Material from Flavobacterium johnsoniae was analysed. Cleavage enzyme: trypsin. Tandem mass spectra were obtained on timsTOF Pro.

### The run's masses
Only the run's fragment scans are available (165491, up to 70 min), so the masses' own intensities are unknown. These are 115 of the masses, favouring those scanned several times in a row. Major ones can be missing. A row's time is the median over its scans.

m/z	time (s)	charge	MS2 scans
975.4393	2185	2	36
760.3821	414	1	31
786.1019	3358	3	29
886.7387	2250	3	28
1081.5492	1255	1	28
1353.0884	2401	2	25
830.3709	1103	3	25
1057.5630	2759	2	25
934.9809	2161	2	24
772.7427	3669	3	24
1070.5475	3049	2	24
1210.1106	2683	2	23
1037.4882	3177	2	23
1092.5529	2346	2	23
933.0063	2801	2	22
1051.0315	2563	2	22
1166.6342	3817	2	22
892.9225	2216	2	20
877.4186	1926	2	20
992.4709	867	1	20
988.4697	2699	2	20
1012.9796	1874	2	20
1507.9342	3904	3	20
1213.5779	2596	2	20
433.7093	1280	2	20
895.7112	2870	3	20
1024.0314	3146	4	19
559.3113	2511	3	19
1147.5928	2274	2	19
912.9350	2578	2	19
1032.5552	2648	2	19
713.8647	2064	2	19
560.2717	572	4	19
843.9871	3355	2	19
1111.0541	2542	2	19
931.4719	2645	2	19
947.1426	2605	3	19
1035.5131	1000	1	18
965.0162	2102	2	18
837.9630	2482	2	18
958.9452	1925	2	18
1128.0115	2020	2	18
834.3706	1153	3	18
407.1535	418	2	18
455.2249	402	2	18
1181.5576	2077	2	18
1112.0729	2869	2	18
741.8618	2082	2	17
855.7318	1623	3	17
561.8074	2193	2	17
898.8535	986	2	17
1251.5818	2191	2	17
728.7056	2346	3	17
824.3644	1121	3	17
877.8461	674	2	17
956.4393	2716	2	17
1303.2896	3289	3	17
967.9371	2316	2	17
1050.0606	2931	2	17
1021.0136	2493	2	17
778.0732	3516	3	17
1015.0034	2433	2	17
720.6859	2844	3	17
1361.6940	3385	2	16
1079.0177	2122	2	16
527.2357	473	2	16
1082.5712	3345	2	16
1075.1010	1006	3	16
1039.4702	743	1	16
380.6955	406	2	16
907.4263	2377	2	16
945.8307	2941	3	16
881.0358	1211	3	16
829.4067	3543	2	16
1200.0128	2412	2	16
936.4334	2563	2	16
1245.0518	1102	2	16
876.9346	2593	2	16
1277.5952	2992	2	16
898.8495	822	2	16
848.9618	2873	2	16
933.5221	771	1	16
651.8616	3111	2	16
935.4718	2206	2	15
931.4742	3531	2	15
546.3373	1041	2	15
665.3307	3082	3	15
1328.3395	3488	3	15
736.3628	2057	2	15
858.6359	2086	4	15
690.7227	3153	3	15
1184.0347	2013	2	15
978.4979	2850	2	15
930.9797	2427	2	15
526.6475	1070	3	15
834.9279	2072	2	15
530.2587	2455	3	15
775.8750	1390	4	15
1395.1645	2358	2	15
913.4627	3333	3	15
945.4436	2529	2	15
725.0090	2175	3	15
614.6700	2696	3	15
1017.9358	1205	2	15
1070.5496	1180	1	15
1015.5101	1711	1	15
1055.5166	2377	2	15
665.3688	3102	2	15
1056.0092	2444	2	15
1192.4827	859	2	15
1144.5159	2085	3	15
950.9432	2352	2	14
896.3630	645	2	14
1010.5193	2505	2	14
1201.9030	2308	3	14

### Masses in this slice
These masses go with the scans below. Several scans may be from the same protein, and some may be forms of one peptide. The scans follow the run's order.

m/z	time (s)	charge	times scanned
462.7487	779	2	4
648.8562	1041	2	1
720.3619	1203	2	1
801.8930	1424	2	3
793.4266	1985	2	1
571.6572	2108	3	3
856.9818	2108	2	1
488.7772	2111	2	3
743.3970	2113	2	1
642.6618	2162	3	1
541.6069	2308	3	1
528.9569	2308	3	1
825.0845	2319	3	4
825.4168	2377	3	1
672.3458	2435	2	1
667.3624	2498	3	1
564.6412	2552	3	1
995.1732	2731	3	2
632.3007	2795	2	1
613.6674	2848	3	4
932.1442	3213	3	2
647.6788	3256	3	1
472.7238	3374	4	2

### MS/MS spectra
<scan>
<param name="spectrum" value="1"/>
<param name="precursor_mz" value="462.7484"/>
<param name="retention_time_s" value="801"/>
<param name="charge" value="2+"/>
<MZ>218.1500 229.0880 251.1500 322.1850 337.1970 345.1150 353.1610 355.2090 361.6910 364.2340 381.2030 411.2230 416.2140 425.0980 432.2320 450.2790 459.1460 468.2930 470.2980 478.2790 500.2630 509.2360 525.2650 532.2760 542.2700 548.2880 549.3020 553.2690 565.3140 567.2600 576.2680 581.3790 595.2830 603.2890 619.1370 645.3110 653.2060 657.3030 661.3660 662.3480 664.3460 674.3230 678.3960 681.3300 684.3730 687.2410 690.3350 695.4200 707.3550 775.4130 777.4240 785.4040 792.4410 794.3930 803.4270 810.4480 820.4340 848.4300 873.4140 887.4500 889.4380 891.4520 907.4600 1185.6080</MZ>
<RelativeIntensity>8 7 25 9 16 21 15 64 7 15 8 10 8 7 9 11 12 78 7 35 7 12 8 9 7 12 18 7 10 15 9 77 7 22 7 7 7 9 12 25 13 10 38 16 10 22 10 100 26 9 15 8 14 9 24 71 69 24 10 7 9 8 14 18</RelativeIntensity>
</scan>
Best match: NDNLLHAK
Confidence in the match: secure, 99%
Source protein: Outer membrane protein beta-barrel domain-containing protein (Fjoh_1789, A5FIZ8)
Fragment matches: 695.4200: y6, 468.2930: y4, 581.3790: y5, 810.4480: y7, 355.2090: y3, 678.3960: y6-NH3, 478.2790: NLLH internal, 337.1970: y3-H2O, 364.2340: LLH internal, 792.4410: y7-H2O, 450.2790: y4-H2O, 322.1850: LHA internal, 218.1500: y2

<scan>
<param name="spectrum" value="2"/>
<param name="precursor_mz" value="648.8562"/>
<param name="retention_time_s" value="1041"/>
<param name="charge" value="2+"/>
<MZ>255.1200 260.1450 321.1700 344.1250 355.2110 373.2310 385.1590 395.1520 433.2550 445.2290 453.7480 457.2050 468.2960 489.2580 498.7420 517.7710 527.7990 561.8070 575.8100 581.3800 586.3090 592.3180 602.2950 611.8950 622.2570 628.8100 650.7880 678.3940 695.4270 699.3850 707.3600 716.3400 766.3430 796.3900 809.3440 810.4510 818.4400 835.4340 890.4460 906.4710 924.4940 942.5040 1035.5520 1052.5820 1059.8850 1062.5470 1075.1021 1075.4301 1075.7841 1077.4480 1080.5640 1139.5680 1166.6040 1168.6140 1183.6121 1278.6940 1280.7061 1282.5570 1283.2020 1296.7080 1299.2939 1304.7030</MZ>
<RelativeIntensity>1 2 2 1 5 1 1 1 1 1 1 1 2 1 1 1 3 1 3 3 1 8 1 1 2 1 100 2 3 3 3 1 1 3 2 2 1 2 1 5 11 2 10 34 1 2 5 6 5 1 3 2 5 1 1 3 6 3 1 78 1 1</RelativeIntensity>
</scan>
Against scan 1, this peptide measures about 372.22 Da heavier. Recurring here: scan 1's y3, y4, y5, y6 and y7.
Best match: LMKNDNLLHAK
Confidence in the match: secure, 99%
Source protein: Outer membrane protein beta-barrel domain-containing protein (Fjoh_1789, A5FIZ8)
Fragment matches: 1296.7080: precursor, 1052.5820: y9, 924.4940: y8, 1035.5520: y9-NH3, 592.3180: y10++, 906.4710: y8-H2O, 355.2110: y3, 1166.6040: y10-NH3, 575.8100: b10++, 695.4270: y6, 581.3800: y5, 942.5040: b8, 468.2960: y4, 810.4510: y7, 1062.5470: b9-NH3, 678.3940: y6-NH3, 602.2950: b5, 716.3400: b6, 457.2050: NDNL internal, 373.2310: b3, 1183.6121: y10, 453.7480: y8-H2O++

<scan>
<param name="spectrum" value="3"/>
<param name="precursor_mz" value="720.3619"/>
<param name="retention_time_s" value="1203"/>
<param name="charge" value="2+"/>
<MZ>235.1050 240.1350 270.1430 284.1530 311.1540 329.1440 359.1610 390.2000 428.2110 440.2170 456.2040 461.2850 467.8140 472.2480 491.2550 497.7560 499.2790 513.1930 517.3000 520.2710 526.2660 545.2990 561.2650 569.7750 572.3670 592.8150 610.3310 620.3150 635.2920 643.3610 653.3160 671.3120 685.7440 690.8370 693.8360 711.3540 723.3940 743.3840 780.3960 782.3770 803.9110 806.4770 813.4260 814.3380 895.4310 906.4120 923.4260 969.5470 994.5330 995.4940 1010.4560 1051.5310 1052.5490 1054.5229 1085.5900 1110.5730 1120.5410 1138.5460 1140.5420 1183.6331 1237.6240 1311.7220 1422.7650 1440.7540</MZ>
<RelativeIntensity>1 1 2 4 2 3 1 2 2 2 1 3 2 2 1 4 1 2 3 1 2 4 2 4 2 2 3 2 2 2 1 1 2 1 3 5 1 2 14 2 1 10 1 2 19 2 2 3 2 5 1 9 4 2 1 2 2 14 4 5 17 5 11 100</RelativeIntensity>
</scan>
Best match: TTVSGVDGFDGTRK
Confidence in the match: secure, 99%
Source protein: Ferredoxin--NADP reductase (Fjoh_1507, A5FJT9)
Fragment matches: 895.4310: y8, 1237.6240: y12, 780.3960: y7, 1138.5460: y11, 1051.5310: y10, 711.3540: precursor-H2O++, 569.7750: y11++, 497.7560: y9++, 545.2990: b6, 461.2850: y4, 517.3000: a6, 526.2660: y10++, 1120.5410: y11-H2O, 428.2110: b5-H2O, 561.2650: y11-NH3++, 359.1610: SGVD internal, 723.3940: y6

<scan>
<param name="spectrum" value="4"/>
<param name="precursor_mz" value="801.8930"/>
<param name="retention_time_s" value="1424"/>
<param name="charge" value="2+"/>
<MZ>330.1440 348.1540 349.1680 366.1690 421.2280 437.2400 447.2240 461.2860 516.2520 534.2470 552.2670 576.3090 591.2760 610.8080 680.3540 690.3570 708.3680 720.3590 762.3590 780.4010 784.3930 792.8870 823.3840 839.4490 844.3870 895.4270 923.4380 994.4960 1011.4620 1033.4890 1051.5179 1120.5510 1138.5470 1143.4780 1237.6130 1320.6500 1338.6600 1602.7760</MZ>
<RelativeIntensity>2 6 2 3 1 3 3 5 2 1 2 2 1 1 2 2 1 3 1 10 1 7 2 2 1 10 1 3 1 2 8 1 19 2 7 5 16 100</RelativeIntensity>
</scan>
Compared with scan 3, the neutral mass is about 163.06 Da heavier. Shared peaks include that scan's y4, y7, y8, y10, y11 and y12.
Best match: YTTVSGVDGFDGTRK
Confidence in the match: secure, 99%
Source protein: Ferredoxin--NADP reductase (Fjoh_1507, A5FJT9)
Fragment matches: 1602.7760: precursor, 1138.5470: y11, 1338.6600: y13, 895.4270: y8, 780.4010: y7, 1051.5179: y10, 1237.6130: y12, 792.8870: precursor-H2O++, 348.1540: b3-H2O, 461.2860: y4, 1320.6500: y13-H2O, 994.4960: y9, 366.1690: b3, 447.2240: b4-H2O, 720.3590: y14++, 576.3090: y5, 823.3840: b8, 552.2670: b5, 610.8080: y12-NH3++, 591.2760: b6-H2O, 1120.5510: y11-H2O

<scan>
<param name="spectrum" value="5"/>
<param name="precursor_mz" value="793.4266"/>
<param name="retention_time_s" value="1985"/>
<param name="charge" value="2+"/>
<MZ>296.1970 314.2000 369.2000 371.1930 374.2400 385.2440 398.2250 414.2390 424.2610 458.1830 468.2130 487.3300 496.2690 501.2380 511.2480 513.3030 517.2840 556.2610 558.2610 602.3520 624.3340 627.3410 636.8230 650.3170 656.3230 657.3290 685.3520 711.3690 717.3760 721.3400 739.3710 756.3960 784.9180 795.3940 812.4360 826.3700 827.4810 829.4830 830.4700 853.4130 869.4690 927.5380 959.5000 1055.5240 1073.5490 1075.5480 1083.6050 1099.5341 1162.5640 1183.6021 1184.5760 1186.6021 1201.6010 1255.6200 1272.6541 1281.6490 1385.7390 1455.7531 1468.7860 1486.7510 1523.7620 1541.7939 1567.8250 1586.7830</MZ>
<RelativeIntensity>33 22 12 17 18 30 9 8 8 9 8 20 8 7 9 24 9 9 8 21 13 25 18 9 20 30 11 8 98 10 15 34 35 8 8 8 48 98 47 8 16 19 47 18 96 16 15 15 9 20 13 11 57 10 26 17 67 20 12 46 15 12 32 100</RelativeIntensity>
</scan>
Best match: VTLAQNELN(deam)DLVQK
Confidence in the match: secure, 99%
Source protein: Outer membrane protein beta-barrel domain-containing protein (Fjoh_1789, A5FIZ8)
Fragment matches: 717.3760: y6, 1073.5490: y9, 1385.7390: y12, 1201.6010: y10, 959.5000: y8, 830.4700: y7, 1486.7510: y13, 784.9180: precursor-NH3++, 756.3960: b7, 296.1970: b3-H2O, 385.2440: b4, 1272.6541: y11, 627.3410: b6, 513.3030: b5, 602.3520: y5, 487.3300: y4, 1183.6021: y10-H2O, 374.2400: y3, 636.8230: y11++, 1055.5240: y9-H2O, 869.4690: b8, 739.3710: b7-NH3, 1099.5341: b10, 1184.5760: y10-NH3, 1468.7860: y13-H2O, 1255.6200: y11-NH3, 496.2690: b5-NH3, 812.4360: y7-H2O

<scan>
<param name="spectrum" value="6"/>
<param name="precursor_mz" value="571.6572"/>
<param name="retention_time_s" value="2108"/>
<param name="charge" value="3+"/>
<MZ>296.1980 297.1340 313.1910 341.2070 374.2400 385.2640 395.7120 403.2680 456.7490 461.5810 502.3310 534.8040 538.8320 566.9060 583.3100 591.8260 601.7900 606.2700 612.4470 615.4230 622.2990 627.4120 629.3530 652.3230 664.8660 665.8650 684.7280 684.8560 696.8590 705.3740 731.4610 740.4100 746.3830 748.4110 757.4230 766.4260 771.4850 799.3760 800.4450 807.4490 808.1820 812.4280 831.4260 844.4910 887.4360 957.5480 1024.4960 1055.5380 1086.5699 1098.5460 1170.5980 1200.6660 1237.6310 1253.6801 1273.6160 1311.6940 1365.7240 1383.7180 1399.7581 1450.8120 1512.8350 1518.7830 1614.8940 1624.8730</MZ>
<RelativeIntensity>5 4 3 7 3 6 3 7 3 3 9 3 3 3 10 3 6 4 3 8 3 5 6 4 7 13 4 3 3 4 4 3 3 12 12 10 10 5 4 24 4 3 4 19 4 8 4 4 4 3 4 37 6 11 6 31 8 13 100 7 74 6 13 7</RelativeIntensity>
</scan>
Relative to scan 5, this peptide measures about 127.11 Da heavier. Shifted by that mass: that scan's y6 to 844.4910 (y7 here), y9 to 1200.6660 (y10 here), y11 to 1399.7581 (y12 here), y12 to 1512.8350 (y13 here).
Best match: VTLAQNELNDLVQKK
Confidence in the match: secure, 99%
Source protein: Outer membrane protein beta-barrel domain-containing protein (Fjoh_1789, A5FIZ8)
Fragment matches: 1399.7581: y12, 1512.8350: y13, 1200.6660: y10, 1311.6940: y11-NH3, 807.4490: y14++, 844.4910: y7, 748.4110: y13-NH3++, 502.3310: y4, 615.4230: y5, 664.8660: y11++, 403.2680: y3, 296.1980: b3-H2O, 591.8260: y10-H2O++, 534.8040: y9-H2O++, 1098.5460: b10

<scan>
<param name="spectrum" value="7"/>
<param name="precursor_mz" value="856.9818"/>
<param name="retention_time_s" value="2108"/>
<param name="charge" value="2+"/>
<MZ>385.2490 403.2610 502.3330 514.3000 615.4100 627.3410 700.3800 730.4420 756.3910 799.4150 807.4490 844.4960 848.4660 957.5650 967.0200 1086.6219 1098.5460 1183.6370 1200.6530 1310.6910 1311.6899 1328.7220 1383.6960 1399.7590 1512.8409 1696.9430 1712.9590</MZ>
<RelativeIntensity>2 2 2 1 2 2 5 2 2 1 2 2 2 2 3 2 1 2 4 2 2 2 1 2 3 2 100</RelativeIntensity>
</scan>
Same neutral mass as scan 6, in a different charge state and at about the same time. Shared peaks include that scan's y3, y4, y5, y7, y10, y12, y13 and y14++.
Best match: VTLAQNELNDLVQKK
Confidence in the match: secure, 99%
Source protein: Outer membrane protein beta-barrel domain-containing protein (Fjoh_1789, A5FIZ8)
Fragment matches: 1712.9590: precursor, 700.3800: y12++, 1200.6530: y10, 1512.8409: y13, 385.2490: b4, 1399.7590: y12, 807.4490: y14++, 615.4100: y5, 730.4420: y6, 756.3910: b7, 1311.6899: y11-NH3, 844.4960: y7, 957.5650: y8, 1310.6910: b12, 1328.7220: y11, 1086.6219: y9, 1183.6370: y10-NH3, 403.2610: y3, 502.3330: y4, 627.3410: b6, 848.4660: precursor-NH3++, 1098.5460: b10

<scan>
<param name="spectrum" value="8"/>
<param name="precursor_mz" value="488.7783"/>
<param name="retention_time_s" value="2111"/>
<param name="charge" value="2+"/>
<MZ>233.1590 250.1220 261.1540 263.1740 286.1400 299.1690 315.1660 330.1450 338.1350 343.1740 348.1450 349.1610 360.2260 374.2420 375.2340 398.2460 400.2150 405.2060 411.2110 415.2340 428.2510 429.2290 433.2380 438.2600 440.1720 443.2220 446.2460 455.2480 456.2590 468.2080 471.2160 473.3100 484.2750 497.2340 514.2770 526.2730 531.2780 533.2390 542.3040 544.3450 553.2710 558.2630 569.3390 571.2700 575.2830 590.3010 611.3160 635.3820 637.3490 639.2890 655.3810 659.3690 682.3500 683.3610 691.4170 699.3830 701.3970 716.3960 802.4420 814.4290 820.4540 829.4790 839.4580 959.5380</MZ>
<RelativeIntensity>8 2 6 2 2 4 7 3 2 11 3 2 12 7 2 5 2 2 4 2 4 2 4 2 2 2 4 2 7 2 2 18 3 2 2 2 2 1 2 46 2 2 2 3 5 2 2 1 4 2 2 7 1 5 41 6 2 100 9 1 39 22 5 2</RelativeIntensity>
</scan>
Best match: GVEFAINVK
Confidence in the match: probable, 90%
Fragment matches: 544.3450: y5, 691.4170: y6, 820.4540: y7, 473.3100: y4, 360.2260: y3, 802.4420: y7-H2O, 286.1400: b3
Further peaks fit a co-eluting peptide: FLGDGLINK, 2+, precursor 488.78. Ions: 261.1540: y2, 374.2420: y3, 659.3690: y6, 716.3960: b7, 829.4790: y8

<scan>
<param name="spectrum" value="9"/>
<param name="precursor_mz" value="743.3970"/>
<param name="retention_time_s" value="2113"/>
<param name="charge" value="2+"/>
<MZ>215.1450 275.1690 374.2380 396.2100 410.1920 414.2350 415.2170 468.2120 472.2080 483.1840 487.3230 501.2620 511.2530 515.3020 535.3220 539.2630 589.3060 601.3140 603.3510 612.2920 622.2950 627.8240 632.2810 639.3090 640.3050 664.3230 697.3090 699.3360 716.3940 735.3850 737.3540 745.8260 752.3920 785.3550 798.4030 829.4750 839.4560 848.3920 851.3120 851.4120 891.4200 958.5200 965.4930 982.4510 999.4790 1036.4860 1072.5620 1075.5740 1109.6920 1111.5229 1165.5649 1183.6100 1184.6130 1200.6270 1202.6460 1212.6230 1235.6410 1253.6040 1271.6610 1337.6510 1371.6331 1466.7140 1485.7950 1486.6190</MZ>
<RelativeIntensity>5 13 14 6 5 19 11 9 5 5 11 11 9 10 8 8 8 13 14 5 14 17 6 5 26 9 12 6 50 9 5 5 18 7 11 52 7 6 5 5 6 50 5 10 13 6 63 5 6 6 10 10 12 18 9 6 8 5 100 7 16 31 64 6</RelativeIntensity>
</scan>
Relative to scan 5, the neutral mass is about 100.06 Da lighter. Shared peaks include scan 5's y3 and y4. Moved by the same mass: scan 5's b10 to 999.4790 (b9 here).
Best match: TLAQNELNDLVQK
Confidence in the match: secure, 99%
Source protein: Outer membrane protein beta-barrel domain-containing protein (Fjoh_1789, A5FIZ8)
Fragment matches: 1271.6610: y11, 1485.7950: precursor, 1072.5620: y9, 829.4750: y7, 716.3940: y6, 958.5200: y8, 414.2350: b4, 752.3920: b7-H2O, 1200.6270: y10, 627.8240: y11-NH3++, 374.2380: y3, 999.4790: b9, 275.1690: y2, 1184.6130: y10-NH3 M+1, 487.3230: y4, 982.4510: b9-NH3, 1183.6100: y10-NH3, 511.2530: b5-NH3, 639.3090: b6-H2O

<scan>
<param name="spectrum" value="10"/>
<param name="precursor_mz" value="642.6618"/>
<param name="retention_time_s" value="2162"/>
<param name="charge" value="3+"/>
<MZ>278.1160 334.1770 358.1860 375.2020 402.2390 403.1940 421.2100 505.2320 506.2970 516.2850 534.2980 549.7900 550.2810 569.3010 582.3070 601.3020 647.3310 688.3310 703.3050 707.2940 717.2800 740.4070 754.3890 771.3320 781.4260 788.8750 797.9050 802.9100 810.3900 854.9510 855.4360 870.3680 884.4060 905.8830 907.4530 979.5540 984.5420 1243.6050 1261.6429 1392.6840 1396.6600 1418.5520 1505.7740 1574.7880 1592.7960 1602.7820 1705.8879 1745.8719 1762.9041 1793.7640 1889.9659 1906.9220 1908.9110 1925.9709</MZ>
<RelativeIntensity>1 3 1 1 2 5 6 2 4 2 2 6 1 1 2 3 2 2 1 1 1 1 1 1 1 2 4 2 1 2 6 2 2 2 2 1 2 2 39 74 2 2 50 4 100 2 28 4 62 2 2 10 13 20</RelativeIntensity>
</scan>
Best match: YGLSLMYNNIRPTNNR
Confidence in the match: secure, 99%
Source protein: Outer membrane protein beta-barrel domain-containing protein (Fjoh_1789, A5FIZ8)
Fragment matches: 1592.7960: y13, 1392.6840: y11, 1762.9041: y15, 1505.7740: y12, 1261.6429: y10, 1705.8879: y14, 1925.9709: precursor, 421.2100: b4, 549.7900: y9++, 403.1940: b4-H2O, 506.2970: a5, 1745.8719: y15-NH3, 1574.7880: y13-H2O, 334.1770: b3, 601.3020: y5, 688.3310: y11-NH3++, 534.2980: b5, 516.2850: b5-H2O, 984.5420: y8, 647.3310: b6-H2O, 810.3900: b7-H2O, 569.3010: y14+++, 278.1160: YN internal

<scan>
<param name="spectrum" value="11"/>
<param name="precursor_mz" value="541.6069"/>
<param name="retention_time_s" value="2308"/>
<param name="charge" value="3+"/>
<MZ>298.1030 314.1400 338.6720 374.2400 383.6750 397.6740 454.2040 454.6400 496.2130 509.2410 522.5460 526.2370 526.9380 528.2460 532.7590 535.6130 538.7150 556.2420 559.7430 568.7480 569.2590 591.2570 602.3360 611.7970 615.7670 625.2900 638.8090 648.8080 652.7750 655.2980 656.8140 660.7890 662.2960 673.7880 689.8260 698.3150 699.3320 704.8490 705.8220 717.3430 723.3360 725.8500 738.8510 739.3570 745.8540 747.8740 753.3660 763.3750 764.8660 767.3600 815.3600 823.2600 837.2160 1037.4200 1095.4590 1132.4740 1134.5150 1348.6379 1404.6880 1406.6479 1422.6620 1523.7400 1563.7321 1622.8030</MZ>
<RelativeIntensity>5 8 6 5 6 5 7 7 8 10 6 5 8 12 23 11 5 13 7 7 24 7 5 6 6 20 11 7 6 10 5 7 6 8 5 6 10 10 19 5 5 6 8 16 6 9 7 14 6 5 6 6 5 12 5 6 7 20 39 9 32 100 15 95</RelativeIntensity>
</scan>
Best match: no confident match

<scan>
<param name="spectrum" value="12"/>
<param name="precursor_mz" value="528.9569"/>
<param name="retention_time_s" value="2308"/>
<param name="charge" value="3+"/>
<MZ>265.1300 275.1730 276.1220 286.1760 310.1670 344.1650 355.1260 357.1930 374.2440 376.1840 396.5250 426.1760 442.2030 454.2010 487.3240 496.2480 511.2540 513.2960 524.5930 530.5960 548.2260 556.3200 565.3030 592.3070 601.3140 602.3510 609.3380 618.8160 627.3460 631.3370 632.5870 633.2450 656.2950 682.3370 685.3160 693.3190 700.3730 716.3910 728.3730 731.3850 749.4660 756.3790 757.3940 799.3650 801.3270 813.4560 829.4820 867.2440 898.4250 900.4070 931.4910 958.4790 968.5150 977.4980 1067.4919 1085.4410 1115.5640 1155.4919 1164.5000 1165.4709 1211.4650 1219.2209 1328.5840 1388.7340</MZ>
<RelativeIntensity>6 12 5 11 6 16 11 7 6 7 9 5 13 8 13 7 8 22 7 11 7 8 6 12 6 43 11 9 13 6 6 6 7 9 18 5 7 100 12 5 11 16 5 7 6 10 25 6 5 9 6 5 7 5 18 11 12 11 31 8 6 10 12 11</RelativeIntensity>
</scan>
Relative to scan 5, the neutral mass is about 0.99 Da lighter. Shared peaks include that scan's b5, b6, b7, y3, y4 and y5. Moved by the same mass: scan 5's y6 to 716.3910, y7 to 829.4820.
Best match: VTLAQNELNDLVQK
Confidence in the match: secure, 99%
Source protein: Outer membrane protein beta-barrel domain-containing protein (Fjoh_1789, A5FIZ8)
Fragment matches: 716.3910: y6, 602.3510: y5, 829.4820: y7, 513.2960: b5, 756.3790: b7, 487.3240: y4, 627.3460: b6, 592.3070: y10-NH3++, 275.1730: y2, 286.1760: TLA internal, 609.3380: b6-H2O, 374.2440: y3

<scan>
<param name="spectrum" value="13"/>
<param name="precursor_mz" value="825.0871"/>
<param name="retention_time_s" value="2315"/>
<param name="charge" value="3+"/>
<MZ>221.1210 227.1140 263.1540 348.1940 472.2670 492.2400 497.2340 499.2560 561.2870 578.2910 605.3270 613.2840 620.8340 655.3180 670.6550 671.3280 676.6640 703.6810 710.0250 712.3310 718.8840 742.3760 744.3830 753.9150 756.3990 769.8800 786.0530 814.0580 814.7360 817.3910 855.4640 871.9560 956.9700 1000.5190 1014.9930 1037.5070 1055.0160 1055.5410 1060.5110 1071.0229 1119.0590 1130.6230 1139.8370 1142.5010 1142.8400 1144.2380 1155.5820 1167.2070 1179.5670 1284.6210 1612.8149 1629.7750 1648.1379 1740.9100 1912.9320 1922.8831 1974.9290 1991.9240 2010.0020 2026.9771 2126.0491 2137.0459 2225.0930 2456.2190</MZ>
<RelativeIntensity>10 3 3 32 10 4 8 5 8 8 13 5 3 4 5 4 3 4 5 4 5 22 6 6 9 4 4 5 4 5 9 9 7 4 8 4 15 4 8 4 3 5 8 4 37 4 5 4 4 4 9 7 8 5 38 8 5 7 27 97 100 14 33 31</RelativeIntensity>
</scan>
Best match: TFVVNGDQTNLEVNSIHLTESR
Confidence in the match: secure, 99%
Source protein: Outer membrane protein beta-barrel domain-containing protein (Fjoh_1789, A5FIZ8)
Fragment matches: 2126.0491: y19, 2026.9771: y18, 1912.9320: y17, 2225.0930: y20, 348.1940: b3, 742.3760: y6, 1055.0160: y19-NH3++, 605.3270: y5, 855.4640: y7, 756.3990: y13++, 1612.8149: y14, 956.9700: y17++, 1740.9100: y15, 492.2400: y4

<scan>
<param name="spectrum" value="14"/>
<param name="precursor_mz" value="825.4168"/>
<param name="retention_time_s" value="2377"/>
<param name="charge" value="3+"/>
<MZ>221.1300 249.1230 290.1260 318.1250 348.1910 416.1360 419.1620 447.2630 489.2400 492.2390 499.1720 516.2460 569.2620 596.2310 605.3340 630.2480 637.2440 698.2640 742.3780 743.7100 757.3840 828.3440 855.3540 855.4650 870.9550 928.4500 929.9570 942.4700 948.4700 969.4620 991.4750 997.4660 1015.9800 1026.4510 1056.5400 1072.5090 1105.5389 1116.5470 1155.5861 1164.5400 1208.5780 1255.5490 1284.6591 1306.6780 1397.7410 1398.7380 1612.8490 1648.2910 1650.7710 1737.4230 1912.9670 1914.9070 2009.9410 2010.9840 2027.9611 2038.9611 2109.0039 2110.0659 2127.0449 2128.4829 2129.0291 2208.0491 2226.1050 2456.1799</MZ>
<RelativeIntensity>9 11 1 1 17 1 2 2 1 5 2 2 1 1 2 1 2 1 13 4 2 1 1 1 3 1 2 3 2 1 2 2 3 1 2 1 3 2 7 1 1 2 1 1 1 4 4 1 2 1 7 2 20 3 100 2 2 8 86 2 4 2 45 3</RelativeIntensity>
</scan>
Best match: TFVVNGDQTNLEVNSIHLTESR as its M+1 isotope
Confidence in the match: favoured, 65%
Close rivals: TFVVN(deam)GDQTNLEVNSIHLTESR [outside chance, 25%]
Source protein: Outer membrane protein beta-barrel domain-containing protein (Fjoh_1789, A5FIZ8)
Fragment matches, assuming the first: 2009.9410: y18-NH3, 348.1910: b3, 742.3780: y6, 249.1230: b2, 221.1300: a2, 1912.9670: y17, 492.2390: y4, 1398.7380: y12 M+1, 1612.8490: y14, 870.9550: y15++, 2109.0039: y19-NH3, 2208.0491: y20-NH3, 605.3340: y5, 447.2630: b4, 1056.5400: y9, 948.4700: y17-NH3++, 928.4500: y16++, 1284.6591: y11, 855.4650: y7, 1397.7410: y12

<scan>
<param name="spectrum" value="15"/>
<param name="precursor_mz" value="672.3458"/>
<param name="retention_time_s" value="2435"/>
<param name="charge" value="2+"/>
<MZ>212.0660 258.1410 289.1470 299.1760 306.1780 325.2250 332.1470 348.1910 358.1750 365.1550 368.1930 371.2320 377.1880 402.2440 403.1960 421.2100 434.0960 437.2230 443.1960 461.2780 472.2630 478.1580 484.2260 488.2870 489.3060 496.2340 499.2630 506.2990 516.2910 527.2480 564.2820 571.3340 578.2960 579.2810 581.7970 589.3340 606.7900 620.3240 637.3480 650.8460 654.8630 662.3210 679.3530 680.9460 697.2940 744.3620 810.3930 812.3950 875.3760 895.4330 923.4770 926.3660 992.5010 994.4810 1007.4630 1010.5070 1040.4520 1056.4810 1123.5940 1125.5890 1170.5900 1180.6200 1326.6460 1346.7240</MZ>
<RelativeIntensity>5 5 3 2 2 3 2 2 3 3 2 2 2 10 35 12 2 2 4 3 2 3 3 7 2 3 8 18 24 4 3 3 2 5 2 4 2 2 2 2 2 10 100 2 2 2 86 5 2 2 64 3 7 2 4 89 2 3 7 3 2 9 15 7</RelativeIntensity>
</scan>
Compared with scan 10, the neutral mass is about 582.29 Da lighter. Shared peaks include that scan's b4. Moved by the same mass: that scan's y10 to 679.3530 (y5 here), y11 to 810.3930 (y6 here), y12 to 923.4770 (y7 here), y13 to 1010.5070 (y8 here), y14 to 1123.5940 (y9 here).
Best match: YGLSLMYNNIR
Confidence in the match: probable, 95%
Source protein: Outer membrane protein beta-barrel domain-containing protein (Fjoh_1789, A5FIZ8)
Fragment matches: 679.3530: y5, 1010.5070: y8, 810.3930: y6, 923.4770: y7, 403.1960: b4-H2O, 516.2910: y4, 421.2100: b4, 402.2440: y3, 662.3210: y5-NH3, 1180.6200: y10, 499.2630: y4-NH3, 1123.5940: y9, 992.5010: y8-H2O, 1056.4810: b9, 371.2320: GLSL internal, 306.1780: a3

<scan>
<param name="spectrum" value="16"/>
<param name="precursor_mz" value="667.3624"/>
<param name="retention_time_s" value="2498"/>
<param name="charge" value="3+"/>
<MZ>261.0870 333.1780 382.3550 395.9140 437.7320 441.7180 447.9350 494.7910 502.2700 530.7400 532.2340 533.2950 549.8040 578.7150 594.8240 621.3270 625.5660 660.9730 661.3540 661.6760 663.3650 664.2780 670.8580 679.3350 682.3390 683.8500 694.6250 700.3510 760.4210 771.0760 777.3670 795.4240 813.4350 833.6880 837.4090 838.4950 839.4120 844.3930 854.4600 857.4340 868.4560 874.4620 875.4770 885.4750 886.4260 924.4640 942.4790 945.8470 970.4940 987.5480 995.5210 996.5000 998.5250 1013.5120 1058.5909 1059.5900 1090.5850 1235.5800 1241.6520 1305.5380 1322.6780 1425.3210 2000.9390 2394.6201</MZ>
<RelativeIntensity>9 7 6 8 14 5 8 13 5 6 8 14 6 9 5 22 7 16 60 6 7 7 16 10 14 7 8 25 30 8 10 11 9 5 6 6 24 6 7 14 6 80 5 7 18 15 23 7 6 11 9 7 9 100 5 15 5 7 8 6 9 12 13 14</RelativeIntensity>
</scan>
Best match: EALKEEIEAINVQLSEGK
Confidence in the match: secure, 99%
Source protein: Outer membrane protein beta-barrel domain-containing protein (Fjoh_1789, A5FIZ8)
Fragment matches: 1013.5120: b9, 874.4620: y8, 661.3540: y6, 760.4210: y7, 700.3510: b6, 942.4790: b8, 924.4640: b8-H2O, 437.7320: y8++, 533.2950: y5, 857.4340: y8-NH3, 682.3390: b6-H2O, 987.5480: y9, 795.4240: b7-H2O, 813.4350: b7, 1322.6780: b12-NH3, 996.5000: b9-NH3, 333.1780: y3, 661.6760: precursor-NH3+++, 1058.5909: y10

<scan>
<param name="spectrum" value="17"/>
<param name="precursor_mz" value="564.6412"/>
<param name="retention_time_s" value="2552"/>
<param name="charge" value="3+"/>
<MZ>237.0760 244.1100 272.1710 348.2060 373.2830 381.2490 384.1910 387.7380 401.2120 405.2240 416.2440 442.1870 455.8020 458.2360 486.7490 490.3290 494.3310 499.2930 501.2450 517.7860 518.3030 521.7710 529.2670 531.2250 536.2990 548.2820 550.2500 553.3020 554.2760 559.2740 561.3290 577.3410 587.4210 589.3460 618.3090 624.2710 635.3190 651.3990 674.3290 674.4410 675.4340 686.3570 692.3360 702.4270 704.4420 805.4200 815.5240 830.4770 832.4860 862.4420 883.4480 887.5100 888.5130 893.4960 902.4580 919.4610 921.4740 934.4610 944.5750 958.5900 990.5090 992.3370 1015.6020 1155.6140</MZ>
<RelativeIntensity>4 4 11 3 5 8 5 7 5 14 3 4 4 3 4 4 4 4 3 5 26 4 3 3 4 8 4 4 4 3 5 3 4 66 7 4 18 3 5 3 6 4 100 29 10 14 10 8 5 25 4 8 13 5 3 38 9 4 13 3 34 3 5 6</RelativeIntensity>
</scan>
Best match: HAPVIAIAGGLGSFEPR
Confidence in the match: secure, 99%
Source protein: Ferredoxin--NADP reductase (Fjoh_1507, A5FJT9)
Fragment matches: 692.3360: y6, 589.3460: b6, 919.4610: y9, 990.5090: y10, 702.4270: b7, 518.3030: b5, 862.4420: y8, 635.3190: y5, 405.2240: b4, 805.4200: y7, 272.1710: y2, 887.5100: b10, 548.2820: y4, 381.2490: APVI internal, 674.3290: y6-H2O, 384.1910: y3-NH3, 401.2120: y3, 486.7490: y10-H2O++, 494.3310: PVIAI internal

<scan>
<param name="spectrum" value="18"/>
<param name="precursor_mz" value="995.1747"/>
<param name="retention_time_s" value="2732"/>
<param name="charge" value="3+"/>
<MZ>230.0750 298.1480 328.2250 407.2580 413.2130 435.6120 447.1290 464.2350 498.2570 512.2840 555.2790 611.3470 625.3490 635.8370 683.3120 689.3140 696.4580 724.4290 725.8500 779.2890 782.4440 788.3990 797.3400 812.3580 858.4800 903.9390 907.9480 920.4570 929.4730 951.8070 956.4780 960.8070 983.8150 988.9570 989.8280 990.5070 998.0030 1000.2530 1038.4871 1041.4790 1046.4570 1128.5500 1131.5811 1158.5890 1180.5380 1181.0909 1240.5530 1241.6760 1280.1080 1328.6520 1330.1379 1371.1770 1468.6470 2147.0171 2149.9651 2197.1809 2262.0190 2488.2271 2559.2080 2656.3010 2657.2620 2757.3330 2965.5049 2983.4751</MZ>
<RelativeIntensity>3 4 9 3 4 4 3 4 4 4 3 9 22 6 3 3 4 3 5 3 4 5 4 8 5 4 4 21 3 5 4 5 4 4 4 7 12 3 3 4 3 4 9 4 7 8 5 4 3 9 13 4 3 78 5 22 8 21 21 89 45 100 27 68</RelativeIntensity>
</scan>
Best match: LITPAEVIGINGAEHVESLDIEENGAHR
Confidence in the match: probable, 90%
Source protein: Ferredoxin--NADP reductase (Fjoh_1507, A5FJT9)
Fragment matches: 2757.3330: y26, 2656.3010: y25, 2147.0171: y20, 625.3490: b6, 2559.2080: y24, 2488.2271: y23, 1328.6520: y25++, 328.2250: b3, 812.3580: y7, 725.8500: y13-H2O++, 988.9570: y18++, 407.2580: b4-H2O, 683.3120: y6, 724.4290: b7, 1280.1080: y24++

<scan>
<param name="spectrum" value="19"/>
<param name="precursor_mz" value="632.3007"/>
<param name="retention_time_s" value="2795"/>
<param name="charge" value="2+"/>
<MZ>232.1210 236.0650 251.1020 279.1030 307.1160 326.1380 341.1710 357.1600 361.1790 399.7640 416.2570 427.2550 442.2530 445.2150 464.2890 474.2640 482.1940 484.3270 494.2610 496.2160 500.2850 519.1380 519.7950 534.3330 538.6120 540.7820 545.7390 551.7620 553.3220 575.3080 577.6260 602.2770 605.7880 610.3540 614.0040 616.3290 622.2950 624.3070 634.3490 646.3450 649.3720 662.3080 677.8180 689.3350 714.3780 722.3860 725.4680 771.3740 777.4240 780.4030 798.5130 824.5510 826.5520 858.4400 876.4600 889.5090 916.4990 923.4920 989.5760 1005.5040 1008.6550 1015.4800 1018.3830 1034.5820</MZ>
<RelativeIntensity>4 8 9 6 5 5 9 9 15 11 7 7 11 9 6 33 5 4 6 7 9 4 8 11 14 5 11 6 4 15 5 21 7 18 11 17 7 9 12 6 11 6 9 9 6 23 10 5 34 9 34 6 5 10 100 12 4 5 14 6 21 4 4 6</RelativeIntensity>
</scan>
Best match: (pyro)-QFEPGFTLGER
Confidence in the match: secure, 99%
Source protein: Ferredoxin--NADP reductase (Fjoh_1507, A5FJT9)
Fragment matches: 876.4600: y8, 474.2640: y4, 722.3860: y6, 361.1790: y3, 575.3080: y5, 858.4400: y8-H2O, 1005.5040: y9

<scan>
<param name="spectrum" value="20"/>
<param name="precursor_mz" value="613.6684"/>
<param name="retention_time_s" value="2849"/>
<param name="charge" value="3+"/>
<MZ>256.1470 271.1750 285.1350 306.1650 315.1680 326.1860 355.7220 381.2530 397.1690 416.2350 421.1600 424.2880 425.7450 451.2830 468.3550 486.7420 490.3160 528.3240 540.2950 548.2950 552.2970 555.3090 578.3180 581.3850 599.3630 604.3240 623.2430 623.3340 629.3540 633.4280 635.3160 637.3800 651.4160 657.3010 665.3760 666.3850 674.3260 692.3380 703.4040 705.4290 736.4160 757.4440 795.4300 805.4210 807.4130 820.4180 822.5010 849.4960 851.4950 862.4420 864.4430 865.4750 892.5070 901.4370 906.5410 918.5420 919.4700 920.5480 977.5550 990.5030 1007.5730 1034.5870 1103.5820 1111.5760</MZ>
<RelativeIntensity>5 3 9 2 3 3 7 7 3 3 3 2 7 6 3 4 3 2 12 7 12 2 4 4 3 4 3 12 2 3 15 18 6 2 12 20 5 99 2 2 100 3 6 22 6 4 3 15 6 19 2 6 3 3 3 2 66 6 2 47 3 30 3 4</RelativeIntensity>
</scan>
Against scan 17, the neutral mass is about 147.08 Da heavier. Recurring here: that scan's y5, y6, y7, y8, y9 and y10. Shifted by that mass: that scan's b4 to 552.2970 (b5 here), b5 to 665.3760 (b6 here), b6 to 736.4160 (b7 here), b7 to 849.4960 (b8 here), b10 to 1034.5870 (b11 here).
Best match: FHAPVIAIAGGLGSFEPR
Confidence in the match: secure, 99%
Source protein: Ferredoxin--NADP reductase (Fjoh_1507, A5FJT9)
Fragment matches: 736.4160: b7, 692.3380: y6, 919.4700: y9, 990.5030: y10, 1034.5870: b11, 805.4210: y7, 862.4420: y8, 637.3800: a6, 635.3160: y5, 849.4960: b8, 665.3760: b6, 552.2970: b5, 285.1350: b2, 381.2530: APVI internal, 920.5480: b9, 674.3260: y6-H2O, 486.7420: y10-H2O++, 901.4370: y9-H2O, 1103.5820: y11, 315.1680: GLGS internal, 977.5550: b10

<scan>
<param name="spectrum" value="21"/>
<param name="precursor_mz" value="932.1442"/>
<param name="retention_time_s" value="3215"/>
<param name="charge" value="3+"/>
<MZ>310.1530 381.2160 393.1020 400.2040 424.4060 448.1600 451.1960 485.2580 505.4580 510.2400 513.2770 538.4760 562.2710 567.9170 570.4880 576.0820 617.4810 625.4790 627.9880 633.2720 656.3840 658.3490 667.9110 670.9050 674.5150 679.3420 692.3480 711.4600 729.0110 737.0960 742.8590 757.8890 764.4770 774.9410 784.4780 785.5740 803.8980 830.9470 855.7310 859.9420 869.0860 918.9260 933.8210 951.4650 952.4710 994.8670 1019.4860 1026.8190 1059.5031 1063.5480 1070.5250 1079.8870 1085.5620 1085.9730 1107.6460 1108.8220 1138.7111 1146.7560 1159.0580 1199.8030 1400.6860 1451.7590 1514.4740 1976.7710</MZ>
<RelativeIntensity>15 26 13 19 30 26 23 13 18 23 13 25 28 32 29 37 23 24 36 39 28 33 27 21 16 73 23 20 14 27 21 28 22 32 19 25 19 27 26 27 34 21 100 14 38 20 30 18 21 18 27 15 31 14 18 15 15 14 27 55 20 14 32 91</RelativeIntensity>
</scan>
Best match: VNNALDYQTNIPGIFAIGDVNTYPGK
Confidence in the match: uncertain, 60%
Source protein: Ferredoxin--NADP reductase (Fjoh_1507, A5FJT9), if the peptide is right
Fragment matches: 679.3420: y6, 1019.4860: b9, 1400.6860: b13, 1063.5480: y10, 310.1530: b3-H2O, 1451.7590: y14

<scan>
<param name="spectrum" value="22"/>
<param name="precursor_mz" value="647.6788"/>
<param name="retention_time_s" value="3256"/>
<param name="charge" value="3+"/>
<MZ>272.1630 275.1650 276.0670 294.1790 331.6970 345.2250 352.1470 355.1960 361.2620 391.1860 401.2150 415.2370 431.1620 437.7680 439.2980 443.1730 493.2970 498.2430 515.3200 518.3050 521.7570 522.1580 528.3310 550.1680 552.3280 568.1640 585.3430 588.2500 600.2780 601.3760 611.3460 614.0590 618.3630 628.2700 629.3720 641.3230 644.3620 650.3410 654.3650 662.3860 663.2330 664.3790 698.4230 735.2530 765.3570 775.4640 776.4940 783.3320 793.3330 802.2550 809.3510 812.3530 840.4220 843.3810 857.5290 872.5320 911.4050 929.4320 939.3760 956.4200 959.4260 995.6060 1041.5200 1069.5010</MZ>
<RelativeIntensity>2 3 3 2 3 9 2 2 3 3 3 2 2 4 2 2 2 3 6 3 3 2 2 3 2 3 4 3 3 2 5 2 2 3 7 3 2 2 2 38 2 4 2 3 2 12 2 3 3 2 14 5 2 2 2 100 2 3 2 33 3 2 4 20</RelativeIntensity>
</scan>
Best match: KIEC(cam)DYFIPLFGLTPK
Confidence in the match: probable, 90%
Source protein: Ferredoxin--NADP reductase (Fjoh_1507, A5FJT9)
Fragment matches: 872.5320: y8, 662.3860: y6, 956.4200: b7, 1069.5010: b8, 809.3510: b6, 775.4640: y7, 515.3200: y5, 331.6970: y6++, 276.0670: C(cam)D internal, 628.2700: b5-H2O, 840.4220: b14-H2O++, 272.1630: GLT internal, 415.2370: PLFG internal

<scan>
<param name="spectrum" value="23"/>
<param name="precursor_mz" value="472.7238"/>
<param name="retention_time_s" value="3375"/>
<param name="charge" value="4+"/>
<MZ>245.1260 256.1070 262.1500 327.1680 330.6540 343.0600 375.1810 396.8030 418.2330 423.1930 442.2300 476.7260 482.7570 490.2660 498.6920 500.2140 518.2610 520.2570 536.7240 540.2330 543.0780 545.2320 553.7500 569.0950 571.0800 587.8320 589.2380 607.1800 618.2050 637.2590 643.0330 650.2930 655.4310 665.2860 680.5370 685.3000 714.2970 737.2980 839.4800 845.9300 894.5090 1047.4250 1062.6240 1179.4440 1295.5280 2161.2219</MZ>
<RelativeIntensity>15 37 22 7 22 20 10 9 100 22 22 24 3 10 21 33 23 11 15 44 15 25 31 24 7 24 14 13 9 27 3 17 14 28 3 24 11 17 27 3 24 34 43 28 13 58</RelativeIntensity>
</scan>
Best match: no reliable match

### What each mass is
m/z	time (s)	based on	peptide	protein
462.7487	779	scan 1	NDNLLHAK	Outer membrane protein beta-barrel domain-containing protein (A5FIZ8)
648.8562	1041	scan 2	LMKNDNLLHAK	Outer membrane protein beta-barrel domain-containing protein (A5FIZ8)
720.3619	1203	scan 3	TTVSGVDGFDGTRK	Fjoh_1507
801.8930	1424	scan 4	YTTVSGVDGFDGTRK	Fjoh_1507
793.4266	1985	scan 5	VTLAQNELN(deam)DLVQK	Outer membrane protein beta-barrel domain-containing protein (A5FIZ8)
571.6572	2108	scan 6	VTLAQNELNDLVQKK	Outer membrane protein beta-barrel domain-containing protein (A5FIZ8)
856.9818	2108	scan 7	VTLAQNELNDLVQKK	Outer membrane protein beta-barrel domain-containing protein (A5FIZ8)
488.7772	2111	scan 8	GVEFAINVK	-
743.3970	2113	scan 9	TLAQNELNDLVQK	Outer membrane protein beta-barrel domain-containing protein (A5FIZ8)
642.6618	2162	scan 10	YGLSLMYNNIRPTNNR	Outer membrane protein beta-barrel domain-containing protein (A5FIZ8)
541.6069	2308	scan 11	no label	-
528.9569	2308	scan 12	VTLAQNELNDLVQK	Outer membrane protein beta-barrel domain-containing protein (A5FIZ8)
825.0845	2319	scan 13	TFVVNGDQTNLEVNSIHLTESR	Outer membrane protein beta-barrel domain-containing protein (A5FIZ8)
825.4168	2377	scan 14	TFVVNGDQTNLEVNSIHLTESR as its M+1 isotope (uncertain)	Outer membrane protein beta-barrel domain-containing protein (A5FIZ8)
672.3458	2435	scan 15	YGLSLMYNNIR	Outer membrane protein beta-barrel domain-containing protein (A5FIZ8)
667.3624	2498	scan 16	EALKEEIEAINVQLSEGK	Outer membrane protein beta-barrel domain-containing protein (A5FIZ8)
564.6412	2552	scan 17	HAPVIAIAGGLGSFEPR	Fjoh_1507
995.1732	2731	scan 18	LITPAEVIGINGAEHVESLDIEENGAHR	Fjoh_1507
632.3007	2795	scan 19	(pyro)-QFEPGFTLGER	Fjoh_1507
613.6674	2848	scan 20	FHAPVIAIAGGLGSFEPR	Fjoh_1507
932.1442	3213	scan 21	VNNALDYQTNIPGIFAIGDVNTYPGK (uncertain)	Fjoh_1507, if the peptide is right
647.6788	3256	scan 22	KIEC(cam)DYFIPLFGLTPK	Fjoh_1507
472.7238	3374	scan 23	no label	-

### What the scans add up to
- Scans 1, 2, 5, 6, 7, 9, 10, 12, 13, 14, 15 and 16: 9 peptides of Outer membrane protein beta-barrel domain-containing protein (Fjoh_1789, A5FIZ8). These scans cover residues 45-62, 87-101 and 176-224 of its 342 residues.
- Scans 3, 4, 17, 18, 19, 20 and 22: 7 peptides of Ferredoxin--NADP reductase (Fjoh_1507, A5FJT9). These scans cover residues 75-85, 107-124, 207-250 and 325-339 of its 350 residues. Scan 21 may belong here too.